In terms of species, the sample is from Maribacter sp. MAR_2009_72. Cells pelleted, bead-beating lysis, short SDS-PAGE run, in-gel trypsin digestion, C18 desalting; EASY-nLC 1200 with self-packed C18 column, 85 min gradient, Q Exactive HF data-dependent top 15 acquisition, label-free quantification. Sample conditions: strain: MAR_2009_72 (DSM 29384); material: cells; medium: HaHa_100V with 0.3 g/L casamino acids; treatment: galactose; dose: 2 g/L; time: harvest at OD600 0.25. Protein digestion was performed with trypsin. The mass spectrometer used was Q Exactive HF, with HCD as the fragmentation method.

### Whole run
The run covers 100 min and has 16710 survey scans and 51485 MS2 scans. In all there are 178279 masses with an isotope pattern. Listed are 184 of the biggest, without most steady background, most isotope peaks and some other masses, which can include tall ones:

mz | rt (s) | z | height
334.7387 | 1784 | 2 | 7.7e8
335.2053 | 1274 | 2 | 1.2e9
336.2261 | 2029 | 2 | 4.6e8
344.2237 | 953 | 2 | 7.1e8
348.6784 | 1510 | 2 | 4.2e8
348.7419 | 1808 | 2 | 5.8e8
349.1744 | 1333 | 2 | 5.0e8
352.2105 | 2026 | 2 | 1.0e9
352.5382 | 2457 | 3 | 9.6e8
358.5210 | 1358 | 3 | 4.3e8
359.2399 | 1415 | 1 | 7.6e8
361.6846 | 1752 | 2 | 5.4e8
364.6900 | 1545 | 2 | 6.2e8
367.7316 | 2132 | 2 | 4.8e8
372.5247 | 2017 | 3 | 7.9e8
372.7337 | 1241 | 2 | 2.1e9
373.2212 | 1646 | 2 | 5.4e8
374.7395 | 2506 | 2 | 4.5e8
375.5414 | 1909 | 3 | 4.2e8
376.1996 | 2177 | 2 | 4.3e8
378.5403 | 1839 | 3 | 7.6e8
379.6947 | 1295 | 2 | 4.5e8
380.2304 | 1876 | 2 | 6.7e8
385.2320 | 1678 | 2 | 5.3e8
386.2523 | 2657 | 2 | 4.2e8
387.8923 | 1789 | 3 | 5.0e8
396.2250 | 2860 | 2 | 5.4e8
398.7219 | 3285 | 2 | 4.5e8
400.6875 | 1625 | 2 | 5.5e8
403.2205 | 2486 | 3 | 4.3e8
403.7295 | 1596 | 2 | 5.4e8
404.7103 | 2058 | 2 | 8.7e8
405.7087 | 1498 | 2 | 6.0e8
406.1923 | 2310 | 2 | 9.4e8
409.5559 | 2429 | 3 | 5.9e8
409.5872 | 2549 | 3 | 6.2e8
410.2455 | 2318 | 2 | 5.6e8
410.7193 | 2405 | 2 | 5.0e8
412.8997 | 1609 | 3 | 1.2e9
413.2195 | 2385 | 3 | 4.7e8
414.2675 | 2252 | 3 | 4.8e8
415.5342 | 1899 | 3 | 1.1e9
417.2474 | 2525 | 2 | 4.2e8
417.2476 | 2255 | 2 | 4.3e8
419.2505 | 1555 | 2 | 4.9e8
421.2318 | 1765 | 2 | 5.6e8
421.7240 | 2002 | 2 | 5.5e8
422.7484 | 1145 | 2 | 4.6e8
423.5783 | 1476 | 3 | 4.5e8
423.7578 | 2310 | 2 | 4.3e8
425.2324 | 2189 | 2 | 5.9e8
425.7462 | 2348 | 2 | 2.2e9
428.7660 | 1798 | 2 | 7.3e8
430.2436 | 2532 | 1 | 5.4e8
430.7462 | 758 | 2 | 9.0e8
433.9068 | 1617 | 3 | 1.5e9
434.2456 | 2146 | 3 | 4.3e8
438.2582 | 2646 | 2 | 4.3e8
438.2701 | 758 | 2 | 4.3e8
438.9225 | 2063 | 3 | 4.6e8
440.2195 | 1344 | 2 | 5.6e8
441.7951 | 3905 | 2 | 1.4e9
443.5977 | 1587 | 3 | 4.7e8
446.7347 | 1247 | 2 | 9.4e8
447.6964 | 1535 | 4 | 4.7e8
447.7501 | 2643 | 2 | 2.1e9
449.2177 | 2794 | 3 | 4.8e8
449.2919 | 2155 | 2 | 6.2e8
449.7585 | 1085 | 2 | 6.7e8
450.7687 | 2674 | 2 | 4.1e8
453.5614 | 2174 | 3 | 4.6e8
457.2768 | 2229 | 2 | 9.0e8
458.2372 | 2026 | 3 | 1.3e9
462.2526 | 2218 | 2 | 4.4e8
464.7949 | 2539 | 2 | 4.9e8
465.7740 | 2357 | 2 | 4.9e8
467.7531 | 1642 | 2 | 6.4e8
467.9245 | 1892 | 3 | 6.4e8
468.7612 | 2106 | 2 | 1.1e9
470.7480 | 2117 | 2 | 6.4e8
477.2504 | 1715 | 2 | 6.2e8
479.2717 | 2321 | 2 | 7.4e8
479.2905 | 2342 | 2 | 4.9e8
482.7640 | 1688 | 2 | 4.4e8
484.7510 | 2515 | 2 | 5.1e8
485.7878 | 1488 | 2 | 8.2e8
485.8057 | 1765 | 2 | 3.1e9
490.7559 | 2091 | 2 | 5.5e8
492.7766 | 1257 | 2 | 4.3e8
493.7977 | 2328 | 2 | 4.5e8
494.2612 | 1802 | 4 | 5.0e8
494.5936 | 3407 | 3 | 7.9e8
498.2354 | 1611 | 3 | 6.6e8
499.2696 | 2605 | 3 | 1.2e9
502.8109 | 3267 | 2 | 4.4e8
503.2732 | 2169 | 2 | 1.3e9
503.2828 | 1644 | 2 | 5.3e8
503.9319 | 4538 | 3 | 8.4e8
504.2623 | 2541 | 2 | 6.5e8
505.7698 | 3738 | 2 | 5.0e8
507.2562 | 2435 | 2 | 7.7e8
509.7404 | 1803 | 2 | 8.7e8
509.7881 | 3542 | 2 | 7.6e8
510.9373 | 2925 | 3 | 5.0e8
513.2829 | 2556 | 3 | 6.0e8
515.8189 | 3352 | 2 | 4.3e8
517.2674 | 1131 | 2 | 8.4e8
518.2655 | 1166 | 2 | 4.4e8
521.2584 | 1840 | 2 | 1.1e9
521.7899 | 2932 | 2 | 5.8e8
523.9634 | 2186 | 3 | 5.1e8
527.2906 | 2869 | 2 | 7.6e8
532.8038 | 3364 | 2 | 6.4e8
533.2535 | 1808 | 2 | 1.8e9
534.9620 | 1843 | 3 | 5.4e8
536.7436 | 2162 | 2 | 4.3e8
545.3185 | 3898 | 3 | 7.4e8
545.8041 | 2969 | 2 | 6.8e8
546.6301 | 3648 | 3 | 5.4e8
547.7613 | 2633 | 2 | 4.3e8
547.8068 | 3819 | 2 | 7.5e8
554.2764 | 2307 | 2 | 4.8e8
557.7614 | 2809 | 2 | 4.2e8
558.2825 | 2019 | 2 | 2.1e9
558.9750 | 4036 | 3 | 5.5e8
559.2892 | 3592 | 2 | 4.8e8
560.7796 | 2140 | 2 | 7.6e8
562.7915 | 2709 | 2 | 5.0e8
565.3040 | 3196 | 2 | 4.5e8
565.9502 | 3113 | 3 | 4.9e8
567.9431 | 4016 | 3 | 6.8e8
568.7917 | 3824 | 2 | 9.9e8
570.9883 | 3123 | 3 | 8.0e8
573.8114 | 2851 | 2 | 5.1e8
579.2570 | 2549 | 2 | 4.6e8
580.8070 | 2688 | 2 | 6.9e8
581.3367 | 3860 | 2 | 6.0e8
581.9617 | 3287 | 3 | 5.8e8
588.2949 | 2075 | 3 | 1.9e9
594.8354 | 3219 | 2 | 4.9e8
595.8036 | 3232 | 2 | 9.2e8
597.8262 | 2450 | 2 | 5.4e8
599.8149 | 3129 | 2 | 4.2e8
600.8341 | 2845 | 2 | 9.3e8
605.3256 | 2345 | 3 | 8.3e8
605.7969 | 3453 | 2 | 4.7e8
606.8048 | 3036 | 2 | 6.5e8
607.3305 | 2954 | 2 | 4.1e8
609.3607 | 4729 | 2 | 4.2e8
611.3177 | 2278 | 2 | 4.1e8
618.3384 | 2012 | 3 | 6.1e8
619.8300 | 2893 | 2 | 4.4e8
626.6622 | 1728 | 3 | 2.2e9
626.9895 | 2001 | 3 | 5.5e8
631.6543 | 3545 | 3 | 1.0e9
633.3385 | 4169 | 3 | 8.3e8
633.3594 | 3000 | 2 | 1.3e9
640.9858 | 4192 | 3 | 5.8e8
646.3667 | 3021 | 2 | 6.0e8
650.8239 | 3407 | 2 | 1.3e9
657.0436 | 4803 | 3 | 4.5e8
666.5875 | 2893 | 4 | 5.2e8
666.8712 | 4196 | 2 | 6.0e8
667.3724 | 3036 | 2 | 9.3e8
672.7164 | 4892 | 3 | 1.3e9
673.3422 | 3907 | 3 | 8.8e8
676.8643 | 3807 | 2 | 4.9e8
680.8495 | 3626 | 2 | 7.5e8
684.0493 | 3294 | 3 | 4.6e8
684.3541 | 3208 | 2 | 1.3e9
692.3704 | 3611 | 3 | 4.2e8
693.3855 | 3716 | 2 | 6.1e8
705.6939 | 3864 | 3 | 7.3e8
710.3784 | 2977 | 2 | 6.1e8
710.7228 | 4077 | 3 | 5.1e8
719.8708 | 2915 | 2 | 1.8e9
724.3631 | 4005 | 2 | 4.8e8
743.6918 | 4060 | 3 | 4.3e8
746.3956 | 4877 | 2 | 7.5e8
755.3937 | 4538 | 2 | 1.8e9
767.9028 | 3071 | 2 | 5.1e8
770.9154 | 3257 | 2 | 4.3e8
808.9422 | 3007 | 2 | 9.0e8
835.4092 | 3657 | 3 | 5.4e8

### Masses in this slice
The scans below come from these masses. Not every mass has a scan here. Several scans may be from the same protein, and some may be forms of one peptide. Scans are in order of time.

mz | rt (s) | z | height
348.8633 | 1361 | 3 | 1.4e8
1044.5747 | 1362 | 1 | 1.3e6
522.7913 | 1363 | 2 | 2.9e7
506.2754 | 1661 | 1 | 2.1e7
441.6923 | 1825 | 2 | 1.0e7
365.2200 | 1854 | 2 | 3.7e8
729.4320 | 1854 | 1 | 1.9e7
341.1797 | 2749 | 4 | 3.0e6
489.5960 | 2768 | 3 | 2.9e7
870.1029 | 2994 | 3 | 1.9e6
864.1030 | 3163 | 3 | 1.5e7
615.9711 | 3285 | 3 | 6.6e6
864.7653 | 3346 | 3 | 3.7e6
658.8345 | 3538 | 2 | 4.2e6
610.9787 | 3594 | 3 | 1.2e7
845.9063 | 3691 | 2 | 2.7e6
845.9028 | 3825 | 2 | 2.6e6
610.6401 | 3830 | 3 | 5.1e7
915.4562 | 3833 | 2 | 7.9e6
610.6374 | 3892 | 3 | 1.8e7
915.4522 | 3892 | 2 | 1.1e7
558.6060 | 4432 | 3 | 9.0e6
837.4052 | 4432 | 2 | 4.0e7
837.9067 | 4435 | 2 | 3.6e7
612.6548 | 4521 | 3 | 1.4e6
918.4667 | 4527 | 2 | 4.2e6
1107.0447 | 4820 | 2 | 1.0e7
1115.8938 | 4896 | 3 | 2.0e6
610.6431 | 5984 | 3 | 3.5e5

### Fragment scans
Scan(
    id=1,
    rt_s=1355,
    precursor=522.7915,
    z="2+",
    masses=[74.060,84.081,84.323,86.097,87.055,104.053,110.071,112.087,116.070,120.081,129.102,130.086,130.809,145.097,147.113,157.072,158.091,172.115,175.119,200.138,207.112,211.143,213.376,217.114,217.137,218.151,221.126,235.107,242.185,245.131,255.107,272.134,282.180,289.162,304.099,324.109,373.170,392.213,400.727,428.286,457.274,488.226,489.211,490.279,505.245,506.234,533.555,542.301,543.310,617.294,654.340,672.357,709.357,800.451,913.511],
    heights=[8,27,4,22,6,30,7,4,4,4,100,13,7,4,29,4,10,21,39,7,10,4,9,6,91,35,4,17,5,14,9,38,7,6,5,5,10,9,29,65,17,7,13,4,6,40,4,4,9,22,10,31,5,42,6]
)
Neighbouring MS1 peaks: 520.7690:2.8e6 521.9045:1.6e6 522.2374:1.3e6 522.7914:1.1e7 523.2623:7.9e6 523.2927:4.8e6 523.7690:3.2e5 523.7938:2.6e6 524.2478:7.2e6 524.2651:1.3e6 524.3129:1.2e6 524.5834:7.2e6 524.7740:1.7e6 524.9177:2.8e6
Possible sequences:
  MLKEDPIAK [very high]
Ions assigned: 147.113 y(1)+ | 218.151 y(2)+ | 428.286 y(4)+ | 543.310 y(5)+ | 672.357 y(6)+ | 800.451 y(7)+ | 400.727 y(7)++ | 457.274 y(8)++ | 245.131 b(2)+ | 617.294 b(5)+ | 129.102 y(1)-H2O+ | 130.086 y(1)-NH3+ | 200.138 y(2)-H2O+ | 654.340 y(6)-H2O+ | 392.213 y(7)-NH3++ | 217.137 a(2)+ | 211.143 internal PI | 242.185 internal LK | 282.180 internal PIA | 373.170 internal KED | 84.081 Imm-K-NH3 | 86.097 Imm-L/I | 104.053 Imm-M

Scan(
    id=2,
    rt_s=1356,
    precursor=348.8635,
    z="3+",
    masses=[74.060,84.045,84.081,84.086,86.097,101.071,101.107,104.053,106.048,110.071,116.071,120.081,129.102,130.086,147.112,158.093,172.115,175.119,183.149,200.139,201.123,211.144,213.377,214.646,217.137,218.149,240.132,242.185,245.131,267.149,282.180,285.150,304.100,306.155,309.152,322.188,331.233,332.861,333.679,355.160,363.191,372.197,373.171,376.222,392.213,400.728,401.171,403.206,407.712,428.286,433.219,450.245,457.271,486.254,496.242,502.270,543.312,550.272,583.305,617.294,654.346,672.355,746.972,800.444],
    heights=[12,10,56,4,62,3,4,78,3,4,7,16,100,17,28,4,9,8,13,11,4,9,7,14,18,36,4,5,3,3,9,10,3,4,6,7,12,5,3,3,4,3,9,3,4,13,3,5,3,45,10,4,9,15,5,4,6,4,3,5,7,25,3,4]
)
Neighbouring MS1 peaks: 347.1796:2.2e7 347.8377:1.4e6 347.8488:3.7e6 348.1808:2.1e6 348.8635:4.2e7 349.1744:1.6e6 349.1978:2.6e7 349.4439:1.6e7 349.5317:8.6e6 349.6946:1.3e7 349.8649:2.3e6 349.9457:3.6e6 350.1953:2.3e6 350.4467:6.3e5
The same neutral mass as scan 1, at another charge and at about the same time. Recurring here: scan 1's y(1)+, y(2)+, y(4)+, y(5)+, y(6)+, y(7)+, y(7)++ and y(8)++.
Possible sequences:
  MLKEDPIAK [very high]
Ions assigned: 147.112 y(1)+ | 74.060 y(1)++ | 218.149 y(2)+ | 331.233 y(3)+ | 428.286 y(4)+ | 214.646 y(4)++ | 543.312 y(5)+ | 672.355 y(6)+ | 800.444 y(7)+ | 400.728 y(7)++ | 457.271 y(8)++ | 245.131 b(2)+ | 502.270 b(4)+ | 617.294 b(5)+ | 309.152 b(5)++ | 129.102 y(1)-H2O+ | 130.086 y(1)-NH3+ | 200.139 y(2)-H2O+ | 201.123 y(2)-NH3+ | 654.346 y(6)-H2O+ | 392.213 y(7)-NH3++ | 217.137 a(2)+ | 183.149 internal PI-CO | 211.144 internal PI | 242.185 internal LK | 282.180 internal PIA | 355.160 internal KED-H2O | 373.171 internal KED | 486.254 internal LKED | 84.045 Imm-E-H2O | 84.081 Imm-K-NH3 | 86.097 Imm-L/I | 101.107 Imm-K | 104.053 Imm-M

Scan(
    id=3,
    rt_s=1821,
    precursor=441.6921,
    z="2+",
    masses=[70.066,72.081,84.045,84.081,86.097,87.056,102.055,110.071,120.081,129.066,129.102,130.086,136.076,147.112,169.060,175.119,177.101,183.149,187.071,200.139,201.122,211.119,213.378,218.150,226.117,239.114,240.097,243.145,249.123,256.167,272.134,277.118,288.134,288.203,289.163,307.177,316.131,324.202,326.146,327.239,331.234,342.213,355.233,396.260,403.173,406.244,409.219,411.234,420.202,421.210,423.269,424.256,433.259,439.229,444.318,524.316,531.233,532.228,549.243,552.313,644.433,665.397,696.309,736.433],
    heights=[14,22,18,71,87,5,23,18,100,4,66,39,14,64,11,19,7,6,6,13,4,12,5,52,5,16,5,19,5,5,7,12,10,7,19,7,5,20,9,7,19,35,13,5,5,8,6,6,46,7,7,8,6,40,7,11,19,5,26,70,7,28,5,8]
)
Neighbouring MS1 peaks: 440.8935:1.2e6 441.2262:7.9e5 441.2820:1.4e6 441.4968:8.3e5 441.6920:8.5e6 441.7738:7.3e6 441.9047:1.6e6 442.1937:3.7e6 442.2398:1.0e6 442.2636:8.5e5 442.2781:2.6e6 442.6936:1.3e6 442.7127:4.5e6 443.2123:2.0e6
Possible sequences:
  EGFEMNR [very high]
Ions assigned: 175.119 y(1)+ | 289.163 y(2)+ | 420.202 y(3)+ | 549.243 y(4)+ | 696.309 y(5)+ | 187.071 b(2)+ | 272.134 y(2)-NH3+ | 403.173 y(3)-NH3+ | 531.233 y(4)-H2O+ | 169.060 b(2)-H2O+ | 316.131 b(3)-H2O+ | 102.055 a(1)+ | 84.045 Imm-E-H2O | 87.056 Imm-N | 120.081 Imm-F

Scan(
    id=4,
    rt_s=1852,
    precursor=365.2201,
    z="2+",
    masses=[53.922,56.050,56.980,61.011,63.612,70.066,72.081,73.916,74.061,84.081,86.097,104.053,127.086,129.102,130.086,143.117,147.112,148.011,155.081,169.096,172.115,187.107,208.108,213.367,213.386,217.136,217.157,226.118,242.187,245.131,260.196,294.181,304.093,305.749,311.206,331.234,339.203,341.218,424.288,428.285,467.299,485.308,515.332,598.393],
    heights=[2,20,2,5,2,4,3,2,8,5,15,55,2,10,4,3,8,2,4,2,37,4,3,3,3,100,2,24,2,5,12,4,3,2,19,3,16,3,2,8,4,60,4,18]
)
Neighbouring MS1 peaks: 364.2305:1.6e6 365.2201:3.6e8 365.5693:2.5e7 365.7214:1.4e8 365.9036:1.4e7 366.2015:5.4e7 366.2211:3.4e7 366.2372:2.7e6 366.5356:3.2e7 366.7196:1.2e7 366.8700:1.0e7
Possible sequences:
  MIGPALK [very high]
Ions assigned: 147.112 y(1)+ | 260.196 y(2)+ | 331.234 y(3)+ | 428.285 y(4)+ | 485.308 y(5)+ | 598.393 y(6)+ | 245.131 b(2)+ | 129.102 y(1)-H2O+ | 130.086 y(1)-NH3+ | 242.187 y(2)-H2O+ | 217.136 a(2)+ | 127.086 internal GP-CO | 155.081 internal GP | 169.096 internal PA | 226.118 internal GPA | 339.203 internal IGPA | 70.066 Imm-P | 84.081 Imm-K-NH3 | 86.097 Imm-L/I | 104.053 Imm-M

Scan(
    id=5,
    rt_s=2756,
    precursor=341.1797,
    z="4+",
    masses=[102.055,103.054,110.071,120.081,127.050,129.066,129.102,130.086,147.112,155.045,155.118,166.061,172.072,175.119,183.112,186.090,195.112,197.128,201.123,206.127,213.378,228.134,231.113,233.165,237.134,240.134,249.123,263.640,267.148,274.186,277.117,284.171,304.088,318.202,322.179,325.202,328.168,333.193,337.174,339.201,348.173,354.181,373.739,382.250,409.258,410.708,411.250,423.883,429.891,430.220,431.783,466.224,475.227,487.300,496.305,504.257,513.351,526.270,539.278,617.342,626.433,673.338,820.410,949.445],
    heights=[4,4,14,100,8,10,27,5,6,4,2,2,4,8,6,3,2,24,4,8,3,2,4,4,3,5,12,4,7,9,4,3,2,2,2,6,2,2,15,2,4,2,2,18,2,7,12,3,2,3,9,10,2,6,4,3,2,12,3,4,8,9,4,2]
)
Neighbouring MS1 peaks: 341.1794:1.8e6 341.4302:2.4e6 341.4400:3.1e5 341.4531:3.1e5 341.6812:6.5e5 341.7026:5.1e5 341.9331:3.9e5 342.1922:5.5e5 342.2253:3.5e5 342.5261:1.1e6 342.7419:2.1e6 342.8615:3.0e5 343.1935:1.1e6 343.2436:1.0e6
Possible sequences:
  GNLKEFFDHVR [very high]
Ions assigned: 175.119 y(1)+ | 274.186 y(2)+ | 411.250 y(3)+ | 206.127 y(3)++ | 526.270 y(4)+ | 263.640 y(4)++ | 673.338 y(5)+ | 337.174 y(5)++ | 820.410 y(6)+ | 410.708 y(6)++ | 949.445 y(7)+ | 475.227 y(7)++ | 539.278 y(8)++ | 172.072 b(2)+ | 328.168 y(5)-H2O++ | 466.224 y(7)-H2O++ | 155.045 b(2)-NH3+ | 267.148 b(3)-H2O+ | 228.134 internal NL | 237.134 internal HV | 249.123 internal EF-CO | 277.117 internal EF | 102.055 Imm-E | 110.071 Imm-H | 120.081 Imm-F

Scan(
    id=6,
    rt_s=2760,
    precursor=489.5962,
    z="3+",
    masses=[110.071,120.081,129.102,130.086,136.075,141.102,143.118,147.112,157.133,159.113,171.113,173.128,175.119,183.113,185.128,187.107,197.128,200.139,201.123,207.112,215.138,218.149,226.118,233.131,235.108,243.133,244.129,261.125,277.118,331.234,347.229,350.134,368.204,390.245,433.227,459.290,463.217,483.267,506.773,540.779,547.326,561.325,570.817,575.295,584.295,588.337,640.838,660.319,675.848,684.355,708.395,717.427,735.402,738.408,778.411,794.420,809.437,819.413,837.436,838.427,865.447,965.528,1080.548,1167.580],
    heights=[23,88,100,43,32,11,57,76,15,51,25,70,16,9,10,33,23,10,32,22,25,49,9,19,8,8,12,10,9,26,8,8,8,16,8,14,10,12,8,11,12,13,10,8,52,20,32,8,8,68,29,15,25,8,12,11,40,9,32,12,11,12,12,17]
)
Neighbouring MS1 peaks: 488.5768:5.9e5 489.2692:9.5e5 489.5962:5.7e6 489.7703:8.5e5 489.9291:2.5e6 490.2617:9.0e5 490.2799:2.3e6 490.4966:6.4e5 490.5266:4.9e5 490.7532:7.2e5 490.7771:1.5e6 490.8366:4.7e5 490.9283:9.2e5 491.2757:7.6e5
Possible sequences: unassigned

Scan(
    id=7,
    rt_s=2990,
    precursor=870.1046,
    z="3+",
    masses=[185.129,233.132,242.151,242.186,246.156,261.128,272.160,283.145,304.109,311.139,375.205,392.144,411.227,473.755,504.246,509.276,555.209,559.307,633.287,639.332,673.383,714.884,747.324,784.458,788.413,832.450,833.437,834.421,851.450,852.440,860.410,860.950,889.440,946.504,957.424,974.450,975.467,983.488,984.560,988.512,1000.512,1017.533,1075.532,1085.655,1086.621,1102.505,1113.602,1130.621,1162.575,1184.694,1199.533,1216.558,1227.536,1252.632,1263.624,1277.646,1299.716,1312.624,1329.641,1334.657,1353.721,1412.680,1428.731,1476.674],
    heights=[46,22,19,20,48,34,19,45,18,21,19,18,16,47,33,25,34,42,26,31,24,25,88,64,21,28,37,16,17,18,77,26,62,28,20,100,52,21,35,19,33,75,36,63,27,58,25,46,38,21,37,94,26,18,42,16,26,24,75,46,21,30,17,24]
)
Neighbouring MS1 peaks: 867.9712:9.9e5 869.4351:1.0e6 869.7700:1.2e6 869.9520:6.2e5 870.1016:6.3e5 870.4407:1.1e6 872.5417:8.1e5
Possible sequences:
  ALLKEYNNAIM[+15.9949]LNQNLNEEEAR picked at isotope +2 [very high]
Ions assigned: 246.156 y(2)+ | 375.205 y(3)+ | 504.246 y(4)+ | 633.287 y(5)+ | 747.324 y(6)+ | 860.410 y(7)+ | 974.450 y(8)+ | 1102.505 y(9)+ | 1216.558 y(10)+ | 1329.641 y(11)+ | 1476.674 y(12)+ | 185.129 b(2)+ | 832.450 b(7)+ | 946.504 b(8)+ | 473.755 b(8)++ | 1017.533 b(9)+ | 509.276 b(9)++ | 1130.621 b(10)+ | 1277.646 b(11)+ | 639.332 b(11)++ | 957.424 y(8)-NH3+ | 1199.533 y(10)-NH3+ | 1312.624 y(11)-NH3+ | 1412.680 y(12)-CH4SO+ | 1000.512 b(9)-NH3+ | 1113.602 b(10)-NH3+ | 233.132 internal IM[+15.9949]-CO | 242.186 internal LK | 261.128 internal IM[+15.9949]

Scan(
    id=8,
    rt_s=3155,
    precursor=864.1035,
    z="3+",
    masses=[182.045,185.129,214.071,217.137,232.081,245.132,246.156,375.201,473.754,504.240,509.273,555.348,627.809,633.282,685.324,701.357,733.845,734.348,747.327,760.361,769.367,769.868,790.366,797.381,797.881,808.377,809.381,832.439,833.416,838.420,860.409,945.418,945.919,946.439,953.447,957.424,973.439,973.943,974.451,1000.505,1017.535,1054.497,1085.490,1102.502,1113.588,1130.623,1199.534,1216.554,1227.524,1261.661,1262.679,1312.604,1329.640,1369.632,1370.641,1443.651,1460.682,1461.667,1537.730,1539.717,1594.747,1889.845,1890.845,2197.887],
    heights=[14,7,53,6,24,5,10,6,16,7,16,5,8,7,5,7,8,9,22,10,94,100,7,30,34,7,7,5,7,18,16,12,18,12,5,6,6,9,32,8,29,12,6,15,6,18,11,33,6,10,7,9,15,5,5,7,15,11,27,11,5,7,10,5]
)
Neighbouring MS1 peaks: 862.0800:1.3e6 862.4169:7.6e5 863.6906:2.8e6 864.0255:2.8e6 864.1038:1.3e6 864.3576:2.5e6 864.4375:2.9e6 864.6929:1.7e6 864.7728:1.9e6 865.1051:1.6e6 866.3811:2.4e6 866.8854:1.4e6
Possible sequences:
  ALLKEYNNAIMLNQNLNEEEAR [very high]
Ions assigned: 246.156 y(2)+ | 375.201 y(3)+ | 504.240 y(4)+ | 633.282 y(5)+ | 747.327 y(6)+ | 860.409 y(7)+ | 974.451 y(8)+ | 1102.502 y(9)+ | 1216.554 y(10)+ | 1329.640 y(11)+ | 1460.682 y(12)+ | 185.129 b(2)+ | 555.348 b(5)+ | 473.754 b(8)++ | 1017.535 b(9)+ | 509.273 b(9)++ | 1130.623 b(10)+ | 1261.661 b(11)+ | 957.424 y(8)-NH3+ | 1085.490 y(9)-NH3+ | 1199.534 y(10)-NH3+ | 1312.604 y(11)-NH3+ | 1443.651 y(12)-NH3+ | 1000.505 b(9)-NH3+ | 1113.588 b(10)-NH3+

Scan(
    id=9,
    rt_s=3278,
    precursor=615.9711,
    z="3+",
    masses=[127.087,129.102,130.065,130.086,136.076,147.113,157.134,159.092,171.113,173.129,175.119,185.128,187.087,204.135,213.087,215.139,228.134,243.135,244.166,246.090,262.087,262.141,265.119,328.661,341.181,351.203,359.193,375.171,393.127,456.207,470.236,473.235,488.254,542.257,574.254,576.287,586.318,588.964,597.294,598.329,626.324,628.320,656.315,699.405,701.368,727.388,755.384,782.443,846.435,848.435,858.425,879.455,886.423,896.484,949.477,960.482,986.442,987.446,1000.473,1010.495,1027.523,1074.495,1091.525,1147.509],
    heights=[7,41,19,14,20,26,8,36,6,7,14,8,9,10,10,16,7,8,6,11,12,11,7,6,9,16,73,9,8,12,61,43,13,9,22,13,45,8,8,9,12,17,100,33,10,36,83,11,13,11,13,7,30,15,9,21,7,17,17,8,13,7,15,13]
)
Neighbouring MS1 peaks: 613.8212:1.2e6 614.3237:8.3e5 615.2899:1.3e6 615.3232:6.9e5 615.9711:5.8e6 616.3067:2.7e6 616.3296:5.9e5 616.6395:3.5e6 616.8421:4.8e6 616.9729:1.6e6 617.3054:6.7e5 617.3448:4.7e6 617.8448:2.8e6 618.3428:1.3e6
Possible sequences:
  RSPEWVMNM[+15.9949]IINPDK [very high]
Ions assigned: 147.113 y(1)+ | 262.141 y(2)+ | 359.193 y(3)+ | 473.235 y(4)+ | 586.318 y(5)+ | 699.405 y(6)+ | 846.435 y(7)+ | 960.482 y(8)+ | 1091.525 y(9)+ | 470.236 b(4)+ | 656.315 b(5)+ | 328.661 b(5)++ | 755.384 b(6)+ | 886.423 b(7)+ | 1000.473 b(8)+ | 1147.509 b(9)+ | 574.254 b(9)++ | 129.102 y(1)-H2O+ | 130.086 y(1)-NH3+ | 341.181 y(3)-H2O+ | 456.207 y(4)-NH3+ | 782.443 y(7)-CH4SO+ | 896.484 y(8)-CH4SO+ | 1027.523 y(9)-CH4SO+ | 1074.495 y(9)-NH3+ | 628.320 a(5)+ | 727.388 a(6)+ | 858.425 a(7)+ | 213.087 internal PD | 228.134 internal IN | 246.090 internal MN | 262.087 internal NM[+15.9949] | 375.171 internal NM[+15.9949]I | 393.127 internal MNM[+15.9949] | 488.254 internal NM[+15.9949]II | 159.092 Imm-W

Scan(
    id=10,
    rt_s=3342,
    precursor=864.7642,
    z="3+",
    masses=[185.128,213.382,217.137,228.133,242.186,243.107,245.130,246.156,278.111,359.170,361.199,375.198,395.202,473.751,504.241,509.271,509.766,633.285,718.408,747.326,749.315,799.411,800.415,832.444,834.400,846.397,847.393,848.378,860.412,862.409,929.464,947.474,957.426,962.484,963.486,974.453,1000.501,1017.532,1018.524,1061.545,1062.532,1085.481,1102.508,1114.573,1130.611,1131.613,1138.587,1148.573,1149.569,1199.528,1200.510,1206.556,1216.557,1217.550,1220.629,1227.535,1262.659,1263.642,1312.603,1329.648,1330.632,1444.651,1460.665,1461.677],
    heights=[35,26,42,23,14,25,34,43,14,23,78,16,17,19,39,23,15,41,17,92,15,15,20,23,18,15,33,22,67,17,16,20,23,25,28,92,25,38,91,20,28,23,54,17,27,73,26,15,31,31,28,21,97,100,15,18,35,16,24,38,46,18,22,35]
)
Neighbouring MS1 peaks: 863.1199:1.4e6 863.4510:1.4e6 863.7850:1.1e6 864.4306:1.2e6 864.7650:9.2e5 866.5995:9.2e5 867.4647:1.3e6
Possible sequences:
  ALLKEYNN[+0.9840]AIMLNQNLNEEEAR picked at isotope +1 [low]
  ALLKEYNNAIMLN[+0.9840]QNLNEEEAR picked at isotope +1 [very low]
  ALLKEYN[+0.9840]NAIMLNQNLNEEEAR picked at isotope +1 [very low]
Ions assigned for the leading candidate: 246.156 y(2)+ | 375.198 y(3)+ | 504.241 y(4)+ | 633.285 y(5)+ | 747.326 y(6)+ | 860.412 y(7)+ | 974.453 y(8)+ | 1102.508 y(9)+ | 1216.557 y(10)+ | 1329.648 y(11)+ | 1460.665 y(12)+ | 185.128 b(2)+ | 718.408 b(6)+ | 832.444 b(7)+ | 947.474 b(8)+ | 1018.524 b(9)+ | 509.766 b(9)++ | 1131.613 b(10)+ | 1262.659 b(11)+ | 957.426 y(8)-NH3+ | 1085.481 y(9)-NH3+ | 1199.528 y(10)-NH3+ | 1312.603 y(11)-NH3+ | 929.464 b(8)-H2O+ | 1000.501 b(9)-H2O+ | 1114.573 b(10)-NH3+ | 800.415 b(14)-H2O++ | 217.137 internal IM-CO | 228.133 internal LN | 242.186 internal LK | 243.107 internal NQ | 245.130 internal IM | 278.111 internal YN | 1461.677 y(12)+ isotope

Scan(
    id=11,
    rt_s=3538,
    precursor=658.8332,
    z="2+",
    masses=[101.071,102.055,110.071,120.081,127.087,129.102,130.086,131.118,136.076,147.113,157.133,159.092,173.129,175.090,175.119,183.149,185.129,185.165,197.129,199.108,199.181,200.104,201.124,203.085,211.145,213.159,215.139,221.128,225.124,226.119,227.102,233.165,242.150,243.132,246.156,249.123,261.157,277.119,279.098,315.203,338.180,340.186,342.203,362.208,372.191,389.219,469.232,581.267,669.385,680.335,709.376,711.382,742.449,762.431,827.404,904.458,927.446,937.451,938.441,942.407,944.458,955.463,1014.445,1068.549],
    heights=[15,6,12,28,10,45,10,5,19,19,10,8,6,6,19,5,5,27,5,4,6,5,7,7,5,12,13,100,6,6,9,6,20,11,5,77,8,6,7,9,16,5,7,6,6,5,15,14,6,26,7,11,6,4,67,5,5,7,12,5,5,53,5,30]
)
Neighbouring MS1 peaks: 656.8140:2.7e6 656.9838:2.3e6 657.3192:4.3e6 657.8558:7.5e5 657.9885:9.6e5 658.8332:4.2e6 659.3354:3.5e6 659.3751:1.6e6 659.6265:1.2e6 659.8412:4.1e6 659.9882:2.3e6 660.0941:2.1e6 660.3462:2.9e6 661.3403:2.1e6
Possible sequences:
  TFIQFVNEYR [very high]
Ions assigned: 175.119 y(1)+ | 338.180 y(2)+ | 581.267 y(4)+ | 680.335 y(5)+ | 827.404 y(6)+ | 955.463 y(7)+ | 1068.549 y(8)+ | 249.123 b(2)+ | 362.208 b(3)+ | 937.451 y(7)-H2O+ | 938.441 y(7)-NH3+ | 469.232 y(7)-H2O++ | 221.128 a(2)+ | 242.150 internal IQ | 389.219 internal FIQ | 101.071 Imm-Q | 102.055 Imm-E | 120.081 Imm-F | 136.076 Imm-Y

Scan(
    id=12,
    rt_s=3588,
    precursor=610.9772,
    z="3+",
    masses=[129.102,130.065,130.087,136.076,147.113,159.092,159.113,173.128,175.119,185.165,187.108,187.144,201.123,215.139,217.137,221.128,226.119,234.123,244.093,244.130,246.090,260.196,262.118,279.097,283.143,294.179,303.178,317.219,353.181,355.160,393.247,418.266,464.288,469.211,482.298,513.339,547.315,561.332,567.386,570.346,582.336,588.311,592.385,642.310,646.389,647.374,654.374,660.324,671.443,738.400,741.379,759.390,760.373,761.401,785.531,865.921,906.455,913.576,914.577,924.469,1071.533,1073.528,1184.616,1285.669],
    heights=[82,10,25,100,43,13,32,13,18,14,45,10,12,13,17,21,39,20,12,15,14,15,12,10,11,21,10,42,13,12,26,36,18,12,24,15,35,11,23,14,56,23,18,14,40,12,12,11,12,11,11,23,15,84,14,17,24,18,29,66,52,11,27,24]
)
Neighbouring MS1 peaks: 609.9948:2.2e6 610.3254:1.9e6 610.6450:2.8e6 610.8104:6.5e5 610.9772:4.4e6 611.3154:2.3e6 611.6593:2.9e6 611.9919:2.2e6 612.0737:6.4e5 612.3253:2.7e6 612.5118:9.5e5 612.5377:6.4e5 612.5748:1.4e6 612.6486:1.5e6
Possible sequences:
  VSDDKTIFYDVETGLK picked at isotope +1 [very high]
Ions assigned: 147.113 y(1)+ | 260.196 y(2)+ | 317.219 y(3)+ | 159.113 y(3)++ | 418.266 y(4)+ | 547.315 y(5)+ | 761.401 y(7)+ | 924.469 y(8)+ | 1071.533 y(9)+ | 1184.616 y(10)+ | 1285.669 y(11)+ | 865.921 y(15)++ | 187.108 b(2)+ | 759.390 b(7)+ | 906.455 b(8)+ | 642.310 b(11)++ | 129.102 y(1)-H2O+ | 130.087 y(1)-NH3+ | 201.123 y(4)-NH3++ | 741.379 b(7)-H2O+ | 187.144 internal TI-CO | 215.139 internal TI | 244.130 internal DK | 279.097 internal YD | 136.076 Imm-Y

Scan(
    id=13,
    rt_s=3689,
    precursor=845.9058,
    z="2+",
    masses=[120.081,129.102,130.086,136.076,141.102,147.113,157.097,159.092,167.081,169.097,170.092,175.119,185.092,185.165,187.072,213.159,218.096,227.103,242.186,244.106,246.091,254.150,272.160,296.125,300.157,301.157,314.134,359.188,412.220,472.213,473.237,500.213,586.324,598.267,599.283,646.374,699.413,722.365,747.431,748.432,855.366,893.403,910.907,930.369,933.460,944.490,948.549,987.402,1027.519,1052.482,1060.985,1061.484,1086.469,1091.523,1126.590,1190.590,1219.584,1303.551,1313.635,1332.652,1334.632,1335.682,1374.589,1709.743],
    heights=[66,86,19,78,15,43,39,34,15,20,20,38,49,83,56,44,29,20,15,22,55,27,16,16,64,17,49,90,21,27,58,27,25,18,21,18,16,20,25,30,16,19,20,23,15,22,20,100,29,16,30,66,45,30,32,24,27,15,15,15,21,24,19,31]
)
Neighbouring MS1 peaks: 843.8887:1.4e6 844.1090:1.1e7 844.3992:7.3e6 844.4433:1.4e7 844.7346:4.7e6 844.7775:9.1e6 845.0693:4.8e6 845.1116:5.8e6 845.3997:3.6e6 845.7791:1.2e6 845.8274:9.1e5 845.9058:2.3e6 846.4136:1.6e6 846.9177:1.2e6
Possible sequences:
  SPEWVM[+15.9949]NMIINPDK picked at isotope +1 [high]
Ions assigned: 147.113 y(1)+ | 359.188 y(3)+ | 473.237 y(4)+ | 586.324 y(5)+ | 944.490 y(8)+ | 1091.523 y(9)+ | 1190.590 y(10)+ | 185.092 b(2)+ | 314.134 b(3)+ | 500.213 b(4)+ | 599.283 b(5)+ | 129.102 y(1)-H2O+ | 130.086 y(1)-NH3+ | 1027.519 y(9)-CH4SO+ | 1126.590 y(10)-CH4SO+ | 167.081 b(2)-H2O+ | 296.125 b(3)-H2O+ | 1086.469 b(9)-H2O+ | 157.097 a(2)+ | 159.092 Imm-W

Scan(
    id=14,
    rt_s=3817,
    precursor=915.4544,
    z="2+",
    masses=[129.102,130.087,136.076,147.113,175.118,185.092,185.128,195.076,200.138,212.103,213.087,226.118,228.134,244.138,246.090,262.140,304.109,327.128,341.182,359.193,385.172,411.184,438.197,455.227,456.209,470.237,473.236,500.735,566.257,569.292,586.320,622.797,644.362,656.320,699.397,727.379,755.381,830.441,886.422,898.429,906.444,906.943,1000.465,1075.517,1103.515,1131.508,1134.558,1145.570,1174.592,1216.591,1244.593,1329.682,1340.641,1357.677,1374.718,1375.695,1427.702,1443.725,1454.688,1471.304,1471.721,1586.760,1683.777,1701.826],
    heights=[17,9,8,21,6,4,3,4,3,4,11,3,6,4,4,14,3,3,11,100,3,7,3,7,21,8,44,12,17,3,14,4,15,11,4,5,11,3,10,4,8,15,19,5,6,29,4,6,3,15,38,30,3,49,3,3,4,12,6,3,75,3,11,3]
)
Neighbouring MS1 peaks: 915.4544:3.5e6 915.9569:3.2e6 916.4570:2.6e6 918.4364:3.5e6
Relative to scan 9, this peptide measures about 16.00 Da lighter. The peaks in common include that scan's b(7)+, b(8)+, y(1)+, y(2)+, y(3)+, y(4)+, y(5)+ and y(6)+. Shifted by that mass, divided by the ion's charge: that scan's b(9)+ to 1131.508, b(9)++ to 566.257, y(7)+ to 830.441, y(9)+ to 1075.517.
Possible sequences:
  RSPEWVMNMIINPDK [very high]
Ions assigned: 147.113 y(1)+ | 262.140 y(2)+ | 359.193 y(3)+ | 473.236 y(4)+ | 586.320 y(5)+ | 699.397 y(6)+ | 830.441 y(7)+ | 1075.517 y(9)+ | 1174.592 y(10)+ | 1586.760 y(13)+ | 244.138 b(2)+ | 470.237 b(4)+ | 656.320 b(5)+ | 755.381 b(6)+ | 886.422 b(7)+ | 1000.465 b(8)+ | 500.735 b(8)++ | 1131.508 b(9)+ | 566.257 b(9)++ | 1244.593 b(10)+ | 622.797 b(10)++ | 1357.677 b(11)+ | 1471.721 b(12)+ | 1683.777 b(14)+ | 129.102 y(1)-H2O+ | 130.087 y(1)-NH3+ | 341.182 y(3)-H2O+ | 455.227 y(4)-H2O+ | 456.209 y(4)-NH3+ | 569.292 y(5)-NH3+ | 1340.641 b(11)-NH3+ | 1454.688 b(12)-NH3+ | 1103.515 a(9)+ | 1216.591 a(10)+ | 1329.682 a(11)+ | 1443.725 a(12)+ | 906.444 parent-H2O++ | 906.943 parent-NH3++ | 185.092 internal SP | 200.138 internal IN-CO | 212.103 internal NP | 213.087 internal PD | 228.134 internal IN | 246.090 internal MN | 327.128 internal NPD

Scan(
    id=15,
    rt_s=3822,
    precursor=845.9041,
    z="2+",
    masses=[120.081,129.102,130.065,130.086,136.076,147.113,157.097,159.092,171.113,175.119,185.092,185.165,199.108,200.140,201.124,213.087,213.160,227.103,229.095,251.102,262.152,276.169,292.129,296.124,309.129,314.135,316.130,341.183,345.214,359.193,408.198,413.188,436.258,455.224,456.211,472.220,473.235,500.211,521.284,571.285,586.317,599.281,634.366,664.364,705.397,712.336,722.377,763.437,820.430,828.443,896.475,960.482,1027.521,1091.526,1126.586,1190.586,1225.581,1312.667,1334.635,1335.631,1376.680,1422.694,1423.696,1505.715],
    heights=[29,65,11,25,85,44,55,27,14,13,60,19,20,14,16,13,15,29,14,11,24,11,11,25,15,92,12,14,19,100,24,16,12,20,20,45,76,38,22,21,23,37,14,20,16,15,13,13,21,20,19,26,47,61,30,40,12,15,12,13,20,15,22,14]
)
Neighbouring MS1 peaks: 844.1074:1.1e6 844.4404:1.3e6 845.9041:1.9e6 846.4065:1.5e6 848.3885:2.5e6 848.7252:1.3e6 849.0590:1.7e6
Possible sequences:
  SPEWVMNM[+15.9949]IINPDK picked at isotope +1 [very high]
Ions assigned: 147.113 y(1)+ | 359.193 y(3)+ | 473.235 y(4)+ | 586.317 y(5)+ | 960.482 y(8)+ | 1091.526 y(9)+ | 1190.586 y(10)+ | 1376.680 y(11)+ | 1505.715 y(12)+ | 185.092 b(2)+ | 314.135 b(3)+ | 500.211 b(4)+ | 599.281 b(5)+ | 129.102 y(1)-H2O+ | 130.086 y(1)-NH3+ | 341.183 y(3)-H2O+ | 455.224 y(4)-H2O+ | 456.211 y(4)-NH3+ | 1027.521 y(9)-CH4SO+ | 1126.586 y(10)-CH4SO+ | 1312.667 y(11)-CH4SO+ | 296.124 b(3)-H2O+ | 157.097 a(2)+ | 472.220 a(4)+ | 571.285 a(5)+ | 199.108 internal PE-CO | 213.087 internal PD | 227.103 internal PE | 316.130 internal EW | 159.092 Imm-W

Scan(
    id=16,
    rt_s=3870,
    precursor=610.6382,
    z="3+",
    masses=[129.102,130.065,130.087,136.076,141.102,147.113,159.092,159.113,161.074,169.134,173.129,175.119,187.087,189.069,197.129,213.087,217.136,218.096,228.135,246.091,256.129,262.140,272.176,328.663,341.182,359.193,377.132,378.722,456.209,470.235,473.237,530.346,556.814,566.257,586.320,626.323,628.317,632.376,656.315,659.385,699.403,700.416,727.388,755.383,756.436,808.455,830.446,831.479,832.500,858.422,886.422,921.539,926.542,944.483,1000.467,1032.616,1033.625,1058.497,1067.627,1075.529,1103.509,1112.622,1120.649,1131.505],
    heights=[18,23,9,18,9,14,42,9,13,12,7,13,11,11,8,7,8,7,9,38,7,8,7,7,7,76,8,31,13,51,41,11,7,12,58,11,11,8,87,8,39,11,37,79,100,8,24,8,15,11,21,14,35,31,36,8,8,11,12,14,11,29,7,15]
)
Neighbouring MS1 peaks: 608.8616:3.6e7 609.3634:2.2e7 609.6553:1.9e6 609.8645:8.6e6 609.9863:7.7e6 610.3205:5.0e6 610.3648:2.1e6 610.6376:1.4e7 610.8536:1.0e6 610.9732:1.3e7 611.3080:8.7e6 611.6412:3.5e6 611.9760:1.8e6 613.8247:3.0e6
Same neutral mass as scan 14, at another charge. The peaks in common include scan 14's y(1)+, y(2)+, y(3)+, y(4)+, y(5)+, y(6)+, y(7)+ and y(9)+.
Possible sequences:
  RSPEWVMNMIINPDK [very high]
Ions assigned: 147.113 y(1)+ | 262.140 y(2)+ | 359.193 y(3)+ | 473.237 y(4)+ | 586.320 y(5)+ | 699.403 y(6)+ | 830.446 y(7)+ | 944.483 y(8)+ | 1075.529 y(9)+ | 470.235 b(4)+ | 656.315 b(5)+ | 328.663 b(5)++ | 755.383 b(6)+ | 886.422 b(7)+ | 1000.467 b(8)+ | 1131.505 b(9)+ | 566.257 b(9)++ | 129.102 y(1)-H2O+ | 130.087 y(1)-NH3+ | 341.182 y(3)-H2O+ | 456.209 y(4)-NH3+ | 1058.497 y(9)-NH3+ | 628.317 a(5)+ | 727.388 a(6)+ | 1103.509 a(9)+ | 213.087 internal PD | 218.096 internal MN-CO | 228.135 internal IN | 246.091 internal MN | 377.132 internal MNM | 159.092 Imm-W

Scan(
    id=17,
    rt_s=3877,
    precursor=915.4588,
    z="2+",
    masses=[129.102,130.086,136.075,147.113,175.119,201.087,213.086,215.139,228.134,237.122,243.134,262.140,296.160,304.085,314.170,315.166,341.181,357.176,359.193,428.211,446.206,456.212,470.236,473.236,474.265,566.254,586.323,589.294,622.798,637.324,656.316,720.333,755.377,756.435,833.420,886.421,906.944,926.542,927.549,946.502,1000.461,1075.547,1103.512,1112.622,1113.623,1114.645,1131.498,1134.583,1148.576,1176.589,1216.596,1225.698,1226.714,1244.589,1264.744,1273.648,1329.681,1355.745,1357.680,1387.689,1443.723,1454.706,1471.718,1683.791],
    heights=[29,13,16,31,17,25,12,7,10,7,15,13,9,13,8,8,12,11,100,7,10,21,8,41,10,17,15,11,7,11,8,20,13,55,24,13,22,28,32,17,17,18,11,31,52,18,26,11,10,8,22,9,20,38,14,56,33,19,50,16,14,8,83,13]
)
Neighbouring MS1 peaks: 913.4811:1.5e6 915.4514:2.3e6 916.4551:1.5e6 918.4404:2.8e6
The same precursor as scan 14. The peaks in common include scan 14's b(11)+, b(12)+, b(14)+, y(1)+, y(2)+, y(3)+, y(4)+ and y(5)+.
Possible sequences:
  RSPEWVMNMIINPDK [very high]
Ions assigned: 147.113 y(1)+ | 262.140 y(2)+ | 359.193 y(3)+ | 473.236 y(4)+ | 586.323 y(5)+ | 470.236 b(4)+ | 656.316 b(5)+ | 755.377 b(6)+ | 886.421 b(7)+ | 1000.461 b(8)+ | 1131.498 b(9)+ | 566.254 b(9)++ | 1244.589 b(10)+ | 622.798 b(10)++ | 1357.680 b(11)+ | 1471.718 b(12)+ | 1683.791 b(14)+ | 129.102 y(1)-H2O+ | 130.086 y(1)-NH3+ | 341.181 y(3)-H2O+ | 456.212 y(4)-NH3+ | 1454.706 b(12)-NH3+ | 1103.512 a(9)+ | 1216.596 a(10)+ | 1329.681 a(11)+ | 1443.723 a(12)+ | 906.944 parent-NH3++ | 213.086 internal PD | 228.134 internal IN

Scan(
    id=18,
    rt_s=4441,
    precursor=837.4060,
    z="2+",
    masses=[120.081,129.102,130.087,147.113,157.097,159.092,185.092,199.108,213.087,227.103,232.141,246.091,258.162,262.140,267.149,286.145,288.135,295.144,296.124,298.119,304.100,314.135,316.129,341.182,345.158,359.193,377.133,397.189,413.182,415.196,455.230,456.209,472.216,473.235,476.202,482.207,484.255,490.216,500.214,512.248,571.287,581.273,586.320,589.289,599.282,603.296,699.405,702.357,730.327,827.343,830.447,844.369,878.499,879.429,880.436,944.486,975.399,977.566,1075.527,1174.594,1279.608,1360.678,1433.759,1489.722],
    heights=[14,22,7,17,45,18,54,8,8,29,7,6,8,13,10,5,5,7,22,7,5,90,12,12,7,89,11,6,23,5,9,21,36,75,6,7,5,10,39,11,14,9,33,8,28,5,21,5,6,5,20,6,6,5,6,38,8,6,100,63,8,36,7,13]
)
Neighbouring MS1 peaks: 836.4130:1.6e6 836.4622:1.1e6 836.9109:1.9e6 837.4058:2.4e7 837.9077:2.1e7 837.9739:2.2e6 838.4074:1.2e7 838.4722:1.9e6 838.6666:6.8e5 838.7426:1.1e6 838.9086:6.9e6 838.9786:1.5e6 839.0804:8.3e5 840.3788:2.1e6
Compared with scan 16, this peptide measures about 156.10 Da lighter. The peaks in common include that scan's y(2)+, y(3)+, y(4)+, y(5)+, y(6)+, y(7)+, y(8)+ and y(9)+. Shifted by that mass: that scan's b(4)+ to 314.135 (b(3)+ here), b(5)+ to 500.214 (b(4)+ here), b(6)+ to 599.282 (b(5)+ here), b(7)+ to 730.327 (b(6)+ here), b(8)+ to 844.369 (b(7)+ here).
Possible sequences:
  SPEWVMNMIINPDK [very high]
Ions assigned: 147.113 y(1)+ | 262.140 y(2)+ | 359.193 y(3)+ | 473.235 y(4)+ | 586.320 y(5)+ | 699.405 y(6)+ | 830.447 y(7)+ | 944.486 y(8)+ | 1075.527 y(9)+ | 1174.594 y(10)+ | 1360.678 y(11)+ | 1489.722 y(12)+ | 185.092 b(2)+ | 314.135 b(3)+ | 500.214 b(4)+ | 599.282 b(5)+ | 730.327 b(6)+ | 844.369 b(7)+ | 975.399 b(8)+ | 129.102 y(1)-H2O+ | 130.087 y(1)-NH3+ | 341.182 y(3)-H2O+ | 455.230 y(4)-H2O+ | 456.209 y(4)-NH3+ | 296.124 b(3)-H2O+ | 482.207 b(4)-H2O+ | 581.273 b(5)-H2O+ | 827.343 b(7)-NH3+ | 157.097 a(2)+ | 472.216 a(4)+ | 571.287 a(5)+ | 199.108 internal PE-CO | 213.087 internal PD | 227.103 internal PE | 246.091 internal MN | 288.135 internal EW-CO | 298.119 internal EW-H2O | 316.129 internal EW | 345.158 internal VMN | 377.133 internal MNM | 397.189 internal EWV-H2O | 413.182 internal PEW | 415.196 internal EWV | 476.202 internal VMNM | 490.216 internal MNMI | 512.248 internal PEWV | 159.092 Imm-W

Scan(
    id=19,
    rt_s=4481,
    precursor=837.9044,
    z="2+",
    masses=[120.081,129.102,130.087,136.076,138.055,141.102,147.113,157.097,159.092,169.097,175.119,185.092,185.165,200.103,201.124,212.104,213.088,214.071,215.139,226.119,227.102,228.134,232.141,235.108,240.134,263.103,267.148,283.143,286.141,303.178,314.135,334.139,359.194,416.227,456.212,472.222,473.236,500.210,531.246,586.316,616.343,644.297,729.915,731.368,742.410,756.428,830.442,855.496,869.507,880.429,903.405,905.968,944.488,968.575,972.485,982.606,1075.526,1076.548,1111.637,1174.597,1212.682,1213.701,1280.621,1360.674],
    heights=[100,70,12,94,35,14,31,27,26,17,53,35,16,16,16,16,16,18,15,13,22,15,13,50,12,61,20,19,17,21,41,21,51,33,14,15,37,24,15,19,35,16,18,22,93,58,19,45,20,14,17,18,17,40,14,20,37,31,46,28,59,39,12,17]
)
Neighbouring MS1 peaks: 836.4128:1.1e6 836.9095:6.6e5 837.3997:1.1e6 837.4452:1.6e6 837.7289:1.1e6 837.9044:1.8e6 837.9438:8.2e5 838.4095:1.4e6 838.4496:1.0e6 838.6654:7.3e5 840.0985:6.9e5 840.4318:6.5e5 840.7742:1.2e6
Possible sequences:
  SPEWVMNMIINPDK picked at isotope +1 [very high]
Ions assigned: 147.113 y(1)+ | 359.194 y(3)+ | 473.236 y(4)+ | 586.316 y(5)+ | 830.442 y(7)+ | 944.488 y(8)+ | 1075.526 y(9)+ | 1174.597 y(10)+ | 1360.674 y(11)+ | 185.092 b(2)+ | 314.135 b(3)+ | 500.210 b(4)+ | 129.102 y(1)-H2O+ | 130.087 y(1)-NH3+ | 456.212 y(4)-NH3+ | 157.097 a(2)+ | 286.141 a(3)+ | 472.222 a(4)+ | 159.092 Imm-W

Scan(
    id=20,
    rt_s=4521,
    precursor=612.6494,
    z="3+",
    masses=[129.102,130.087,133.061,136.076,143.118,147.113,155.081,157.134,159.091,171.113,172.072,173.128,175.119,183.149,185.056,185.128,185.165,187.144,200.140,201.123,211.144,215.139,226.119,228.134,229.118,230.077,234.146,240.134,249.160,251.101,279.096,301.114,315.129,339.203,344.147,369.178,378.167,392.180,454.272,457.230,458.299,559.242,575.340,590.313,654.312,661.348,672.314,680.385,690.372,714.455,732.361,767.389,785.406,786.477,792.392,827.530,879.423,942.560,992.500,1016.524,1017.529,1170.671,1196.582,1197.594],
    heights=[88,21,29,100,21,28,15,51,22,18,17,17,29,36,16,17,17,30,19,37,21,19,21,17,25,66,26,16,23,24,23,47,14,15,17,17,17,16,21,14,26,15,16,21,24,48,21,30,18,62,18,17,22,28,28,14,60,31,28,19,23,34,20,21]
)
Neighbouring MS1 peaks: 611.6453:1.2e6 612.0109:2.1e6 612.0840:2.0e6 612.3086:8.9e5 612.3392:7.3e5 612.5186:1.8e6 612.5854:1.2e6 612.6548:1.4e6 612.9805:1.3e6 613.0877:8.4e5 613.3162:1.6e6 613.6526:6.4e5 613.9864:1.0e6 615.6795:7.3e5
Possible sequences:
  DNAIGTTAVLSMAENLSK picked at isotope +1 [very high]
Ions assigned: 147.113 y(1)+ | 234.146 y(2)+ | 590.313 y(5)+ | 661.348 y(6)+ | 792.392 y(7)+ | 879.423 y(8)+ | 992.500 y(9)+ | 230.077 b(2)+ | 301.114 b(3)+ | 129.102 y(1)-H2O+ | 130.087 y(1)-NH3+ | 315.129 internal AEN

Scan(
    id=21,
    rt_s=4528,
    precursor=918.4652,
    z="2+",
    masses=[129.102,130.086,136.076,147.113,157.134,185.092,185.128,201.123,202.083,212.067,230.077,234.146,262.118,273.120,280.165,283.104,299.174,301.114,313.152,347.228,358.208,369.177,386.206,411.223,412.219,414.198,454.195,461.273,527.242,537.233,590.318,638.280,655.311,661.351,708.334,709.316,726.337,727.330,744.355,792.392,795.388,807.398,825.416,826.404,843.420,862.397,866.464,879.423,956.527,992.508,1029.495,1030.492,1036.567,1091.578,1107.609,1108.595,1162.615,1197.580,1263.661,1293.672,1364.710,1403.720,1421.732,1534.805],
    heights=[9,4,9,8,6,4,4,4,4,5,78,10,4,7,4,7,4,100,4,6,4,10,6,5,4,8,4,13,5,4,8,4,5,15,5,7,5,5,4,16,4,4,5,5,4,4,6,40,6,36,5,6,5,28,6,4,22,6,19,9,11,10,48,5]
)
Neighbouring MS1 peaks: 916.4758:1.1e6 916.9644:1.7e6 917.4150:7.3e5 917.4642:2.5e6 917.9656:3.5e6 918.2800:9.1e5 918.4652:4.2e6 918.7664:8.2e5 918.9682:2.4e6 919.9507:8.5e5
Possible sequences:
  DNAIGTTAVLSMAENLSK picked at isotope +1 [very high]
Ions assigned: 147.113 y(1)+ | 234.146 y(2)+ | 347.228 y(3)+ | 461.273 y(4)+ | 590.318 y(5)+ | 661.351 y(6)+ | 792.392 y(7)+ | 879.423 y(8)+ | 992.508 y(9)+ | 1091.578 y(10)+ | 1162.615 y(11)+ | 1263.661 y(12)+ | 1364.710 y(13)+ | 1421.732 y(14)+ | 1534.805 y(15)+ | 230.077 b(2)+ | 301.114 b(3)+ | 414.198 b(4)+ | 744.355 b(8)+ | 843.420 b(9)+ | 129.102 y(1)-H2O+ | 130.086 y(1)-NH3+ | 862.397 y(8)-NH3+ | 1403.720 y(14)-H2O+ | 212.067 b(2)-H2O+ | 283.104 b(3)-H2O+ | 454.195 b(5)-NH3+ | 655.311 b(7)-H2O+ | 726.337 b(8)-H2O+ | 727.330 b(8)-NH3+ | 825.416 b(9)-H2O+ | 202.083 a(2)+ | 273.120 a(3)+ | 386.206 a(4)+ | 157.134 internal AI-CO | 185.128 internal AI | 201.123 internal LS

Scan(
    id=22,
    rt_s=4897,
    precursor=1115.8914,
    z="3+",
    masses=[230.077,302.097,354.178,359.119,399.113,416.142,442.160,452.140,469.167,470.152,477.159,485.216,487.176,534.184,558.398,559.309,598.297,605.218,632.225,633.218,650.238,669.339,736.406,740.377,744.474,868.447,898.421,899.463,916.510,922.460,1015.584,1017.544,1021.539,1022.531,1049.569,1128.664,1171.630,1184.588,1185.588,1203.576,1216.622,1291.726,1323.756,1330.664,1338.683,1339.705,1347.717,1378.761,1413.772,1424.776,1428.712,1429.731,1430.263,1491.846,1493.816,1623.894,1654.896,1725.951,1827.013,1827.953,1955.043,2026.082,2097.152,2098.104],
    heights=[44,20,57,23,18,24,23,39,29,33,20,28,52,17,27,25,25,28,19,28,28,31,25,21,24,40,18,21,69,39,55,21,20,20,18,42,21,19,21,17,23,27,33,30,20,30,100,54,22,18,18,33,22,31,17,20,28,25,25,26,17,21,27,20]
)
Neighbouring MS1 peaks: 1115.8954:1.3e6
Possible sequences:
  NDEGAYPQQMLAAQTAYLSYIVGDADKIIGK picked at isotope +2 [very high]
Ions assigned: 558.398 y(5)+ | 744.474 y(7)+ | 916.510 y(9)+ | 1015.584 y(10)+ | 1128.664 y(11)+ | 1291.726 y(12)+ | 1378.761 y(13)+ | 1491.846 y(14)+ | 1654.896 y(15)+ | 1725.951 y(16)+ | 1827.013 y(17)+ | 1955.043 y(18)+ | 2026.082 y(19)+ | 2097.152 y(20)+ | 1347.717 y(25)++ | 230.077 b(2)+ | 359.119 b(3)+ | 416.142 b(4)+ | 487.176 b(5)+ | 650.238 b(6)+ | 399.113 b(4)-NH3+ | 469.167 b(5)-H2O+ | 470.152 b(5)-NH3+ | 632.225 b(6)-H2O+ | 633.218 b(6)-NH3+ | 302.097 internal DEG | 354.178 internal PQQ | 485.216 internal PQQM | 669.339 internal PQQMLA

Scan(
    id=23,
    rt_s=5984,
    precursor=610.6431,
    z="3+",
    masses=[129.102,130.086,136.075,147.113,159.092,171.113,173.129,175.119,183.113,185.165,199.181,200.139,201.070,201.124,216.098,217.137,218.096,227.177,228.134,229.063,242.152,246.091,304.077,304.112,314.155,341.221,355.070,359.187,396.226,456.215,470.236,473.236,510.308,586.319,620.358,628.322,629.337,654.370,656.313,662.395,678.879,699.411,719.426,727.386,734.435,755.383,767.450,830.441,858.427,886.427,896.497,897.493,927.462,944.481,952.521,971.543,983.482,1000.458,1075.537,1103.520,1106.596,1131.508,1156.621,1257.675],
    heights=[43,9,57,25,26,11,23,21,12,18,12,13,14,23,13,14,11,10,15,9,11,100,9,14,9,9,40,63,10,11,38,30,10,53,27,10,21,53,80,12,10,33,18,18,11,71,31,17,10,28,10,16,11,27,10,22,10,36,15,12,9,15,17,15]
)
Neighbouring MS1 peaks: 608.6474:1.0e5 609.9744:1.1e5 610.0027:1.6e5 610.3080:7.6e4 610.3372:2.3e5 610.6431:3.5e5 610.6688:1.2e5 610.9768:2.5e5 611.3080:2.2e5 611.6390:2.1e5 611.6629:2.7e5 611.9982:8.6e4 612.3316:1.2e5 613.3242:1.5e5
The same neutral mass as scan 17, at another charge, but 35 min later. Recurring here: scan 17's b(6)+, b(7)+, b(8)+, b(9)+, y(1)+, y(3)+, y(4)+ and y(5)+.
Possible sequences:
  RSPEWVMNMIINPDK [high]
Ions assigned: 147.113 y(1)+ | 359.187 y(3)+ | 473.236 y(4)+ | 586.319 y(5)+ | 699.411 y(6)+ | 830.441 y(7)+ | 944.481 y(8)+ | 1075.537 y(9)+ | 470.236 b(4)+ | 656.313 b(5)+ | 755.383 b(6)+ | 886.427 b(7)+ | 1000.458 b(8)+ | 1131.508 b(9)+ | 129.102 y(1)-H2O+ | 130.086 y(1)-NH3+ | 456.215 y(4)-NH3+ | 927.462 y(8)-NH3+ | 628.322 a(5)+ | 727.386 a(6)+ | 858.427 a(7)+ | 199.181 internal II-CO | 200.139 internal IN-CO | 218.096 internal MN-CO | 227.177 internal II | 228.134 internal IN | 246.091 internal MN | 341.221 internal IIN | 159.092 Imm-W

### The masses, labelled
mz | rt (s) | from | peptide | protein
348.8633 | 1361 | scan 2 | MLKEDPIAK | Cytochrome c, mono-and diheme variants (A0A1H4KGI1)
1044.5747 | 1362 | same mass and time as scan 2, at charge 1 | MLKEDPIAK | Cytochrome c, mono-and diheme variants (A0A1H4KGI1)
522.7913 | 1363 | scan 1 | MLKEDPIAK | Cytochrome c, mono-and diheme variants (A0A1H4KGI1)
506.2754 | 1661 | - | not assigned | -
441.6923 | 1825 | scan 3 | EGFEMNR | Cytochrome c, mono-and diheme variants (A0A1H4KGI1)
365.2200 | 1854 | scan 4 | MIGPALK | Cytochrome c, mono-and diheme variants (A0A1H4KGI1)
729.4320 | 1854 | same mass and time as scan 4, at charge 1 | MIGPALK | Cytochrome c, mono-and diheme variants (A0A1H4KGI1)
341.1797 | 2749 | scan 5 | GNLKEFFDHVR | -
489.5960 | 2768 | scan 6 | not assigned | -
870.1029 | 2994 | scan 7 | ALLKEYNNAIM[+15.9949]LNQNLNEEEAR picked at isotope +2 | Cytochrome c, mono-and diheme variants (A0A1H4KGI1)
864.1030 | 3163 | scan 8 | ALLKEYNNAIMLNQNLNEEEAR | Cytochrome c, mono-and diheme variants (A0A1H4KGI1)
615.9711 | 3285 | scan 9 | RSPEWVMNM[+15.9949]IINPDK | Cytochrome c, mono-and diheme variants (A0A1H4KGI1)
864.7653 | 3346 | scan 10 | ALLKEYNN[+0.9840]AIMLNQNLNEEEAR picked at isotope +1 (uncertain) | Cytochrome c, mono-and diheme variants (A0A1H4KGI1)
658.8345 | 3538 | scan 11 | TFIQFVNEYR | -
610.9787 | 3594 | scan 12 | VSDDKTIFYDVETGLK picked at isotope +1 | -
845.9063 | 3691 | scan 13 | SPEWVM[+15.9949]NMIINPDK picked at isotope +1 | Cytochrome c, mono-and diheme variants (A0A1H4KGI1)
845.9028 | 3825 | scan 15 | SPEWVMNM[+15.9949]IINPDK picked at isotope +1 | Cytochrome c, mono-and diheme variants (A0A1H4KGI1)
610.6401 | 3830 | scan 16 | RSPEWVMNMIINPDK | Cytochrome c, mono-and diheme variants (A0A1H4KGI1)
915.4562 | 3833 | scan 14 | RSPEWVMNMIINPDK | Cytochrome c, mono-and diheme variants (A0A1H4KGI1)
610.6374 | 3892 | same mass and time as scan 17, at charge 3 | RSPEWVMNMIINPDK | Cytochrome c, mono-and diheme variants (A0A1H4KGI1)
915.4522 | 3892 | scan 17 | RSPEWVMNMIINPDK | Cytochrome c, mono-and diheme variants (A0A1H4KGI1)
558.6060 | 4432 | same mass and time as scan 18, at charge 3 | SPEWVMNMIINPDK | Cytochrome c, mono-and diheme variants (A0A1H4KGI1)
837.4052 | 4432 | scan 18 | SPEWVMNMIINPDK | Cytochrome c, mono-and diheme variants (A0A1H4KGI1)
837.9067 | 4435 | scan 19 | SPEWVMNMIINPDK picked at isotope +1 | Cytochrome c, mono-and diheme variants (A0A1H4KGI1)
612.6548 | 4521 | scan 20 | DNAIGTTAVLSMAENLSK picked at isotope +1 | -
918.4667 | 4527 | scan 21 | DNAIGTTAVLSMAENLSK picked at isotope +1 | -
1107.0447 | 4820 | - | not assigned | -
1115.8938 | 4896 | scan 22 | NDEGAYPQQMLAAQTAYLSYIVGDADKIIGK picked at isotope +2 | -
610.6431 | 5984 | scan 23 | RSPEWVMNMIINPDK | Cytochrome c, mono-and diheme variants (A0A1H4KGI1)

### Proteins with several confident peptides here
- Scans 1, 2, 3, 4, 7, 8, 9, 10, 13, 14, 15, 16, 17, 18, 19 and 23: 6 peptides of Cytochrome c, mono-and diheme variants (SAMN05192540_0922, A0A1H4KGI1, Maribacter dokdonensis). These scans cover residues 26-32, 93-99 and 105-150 of its 159 residues.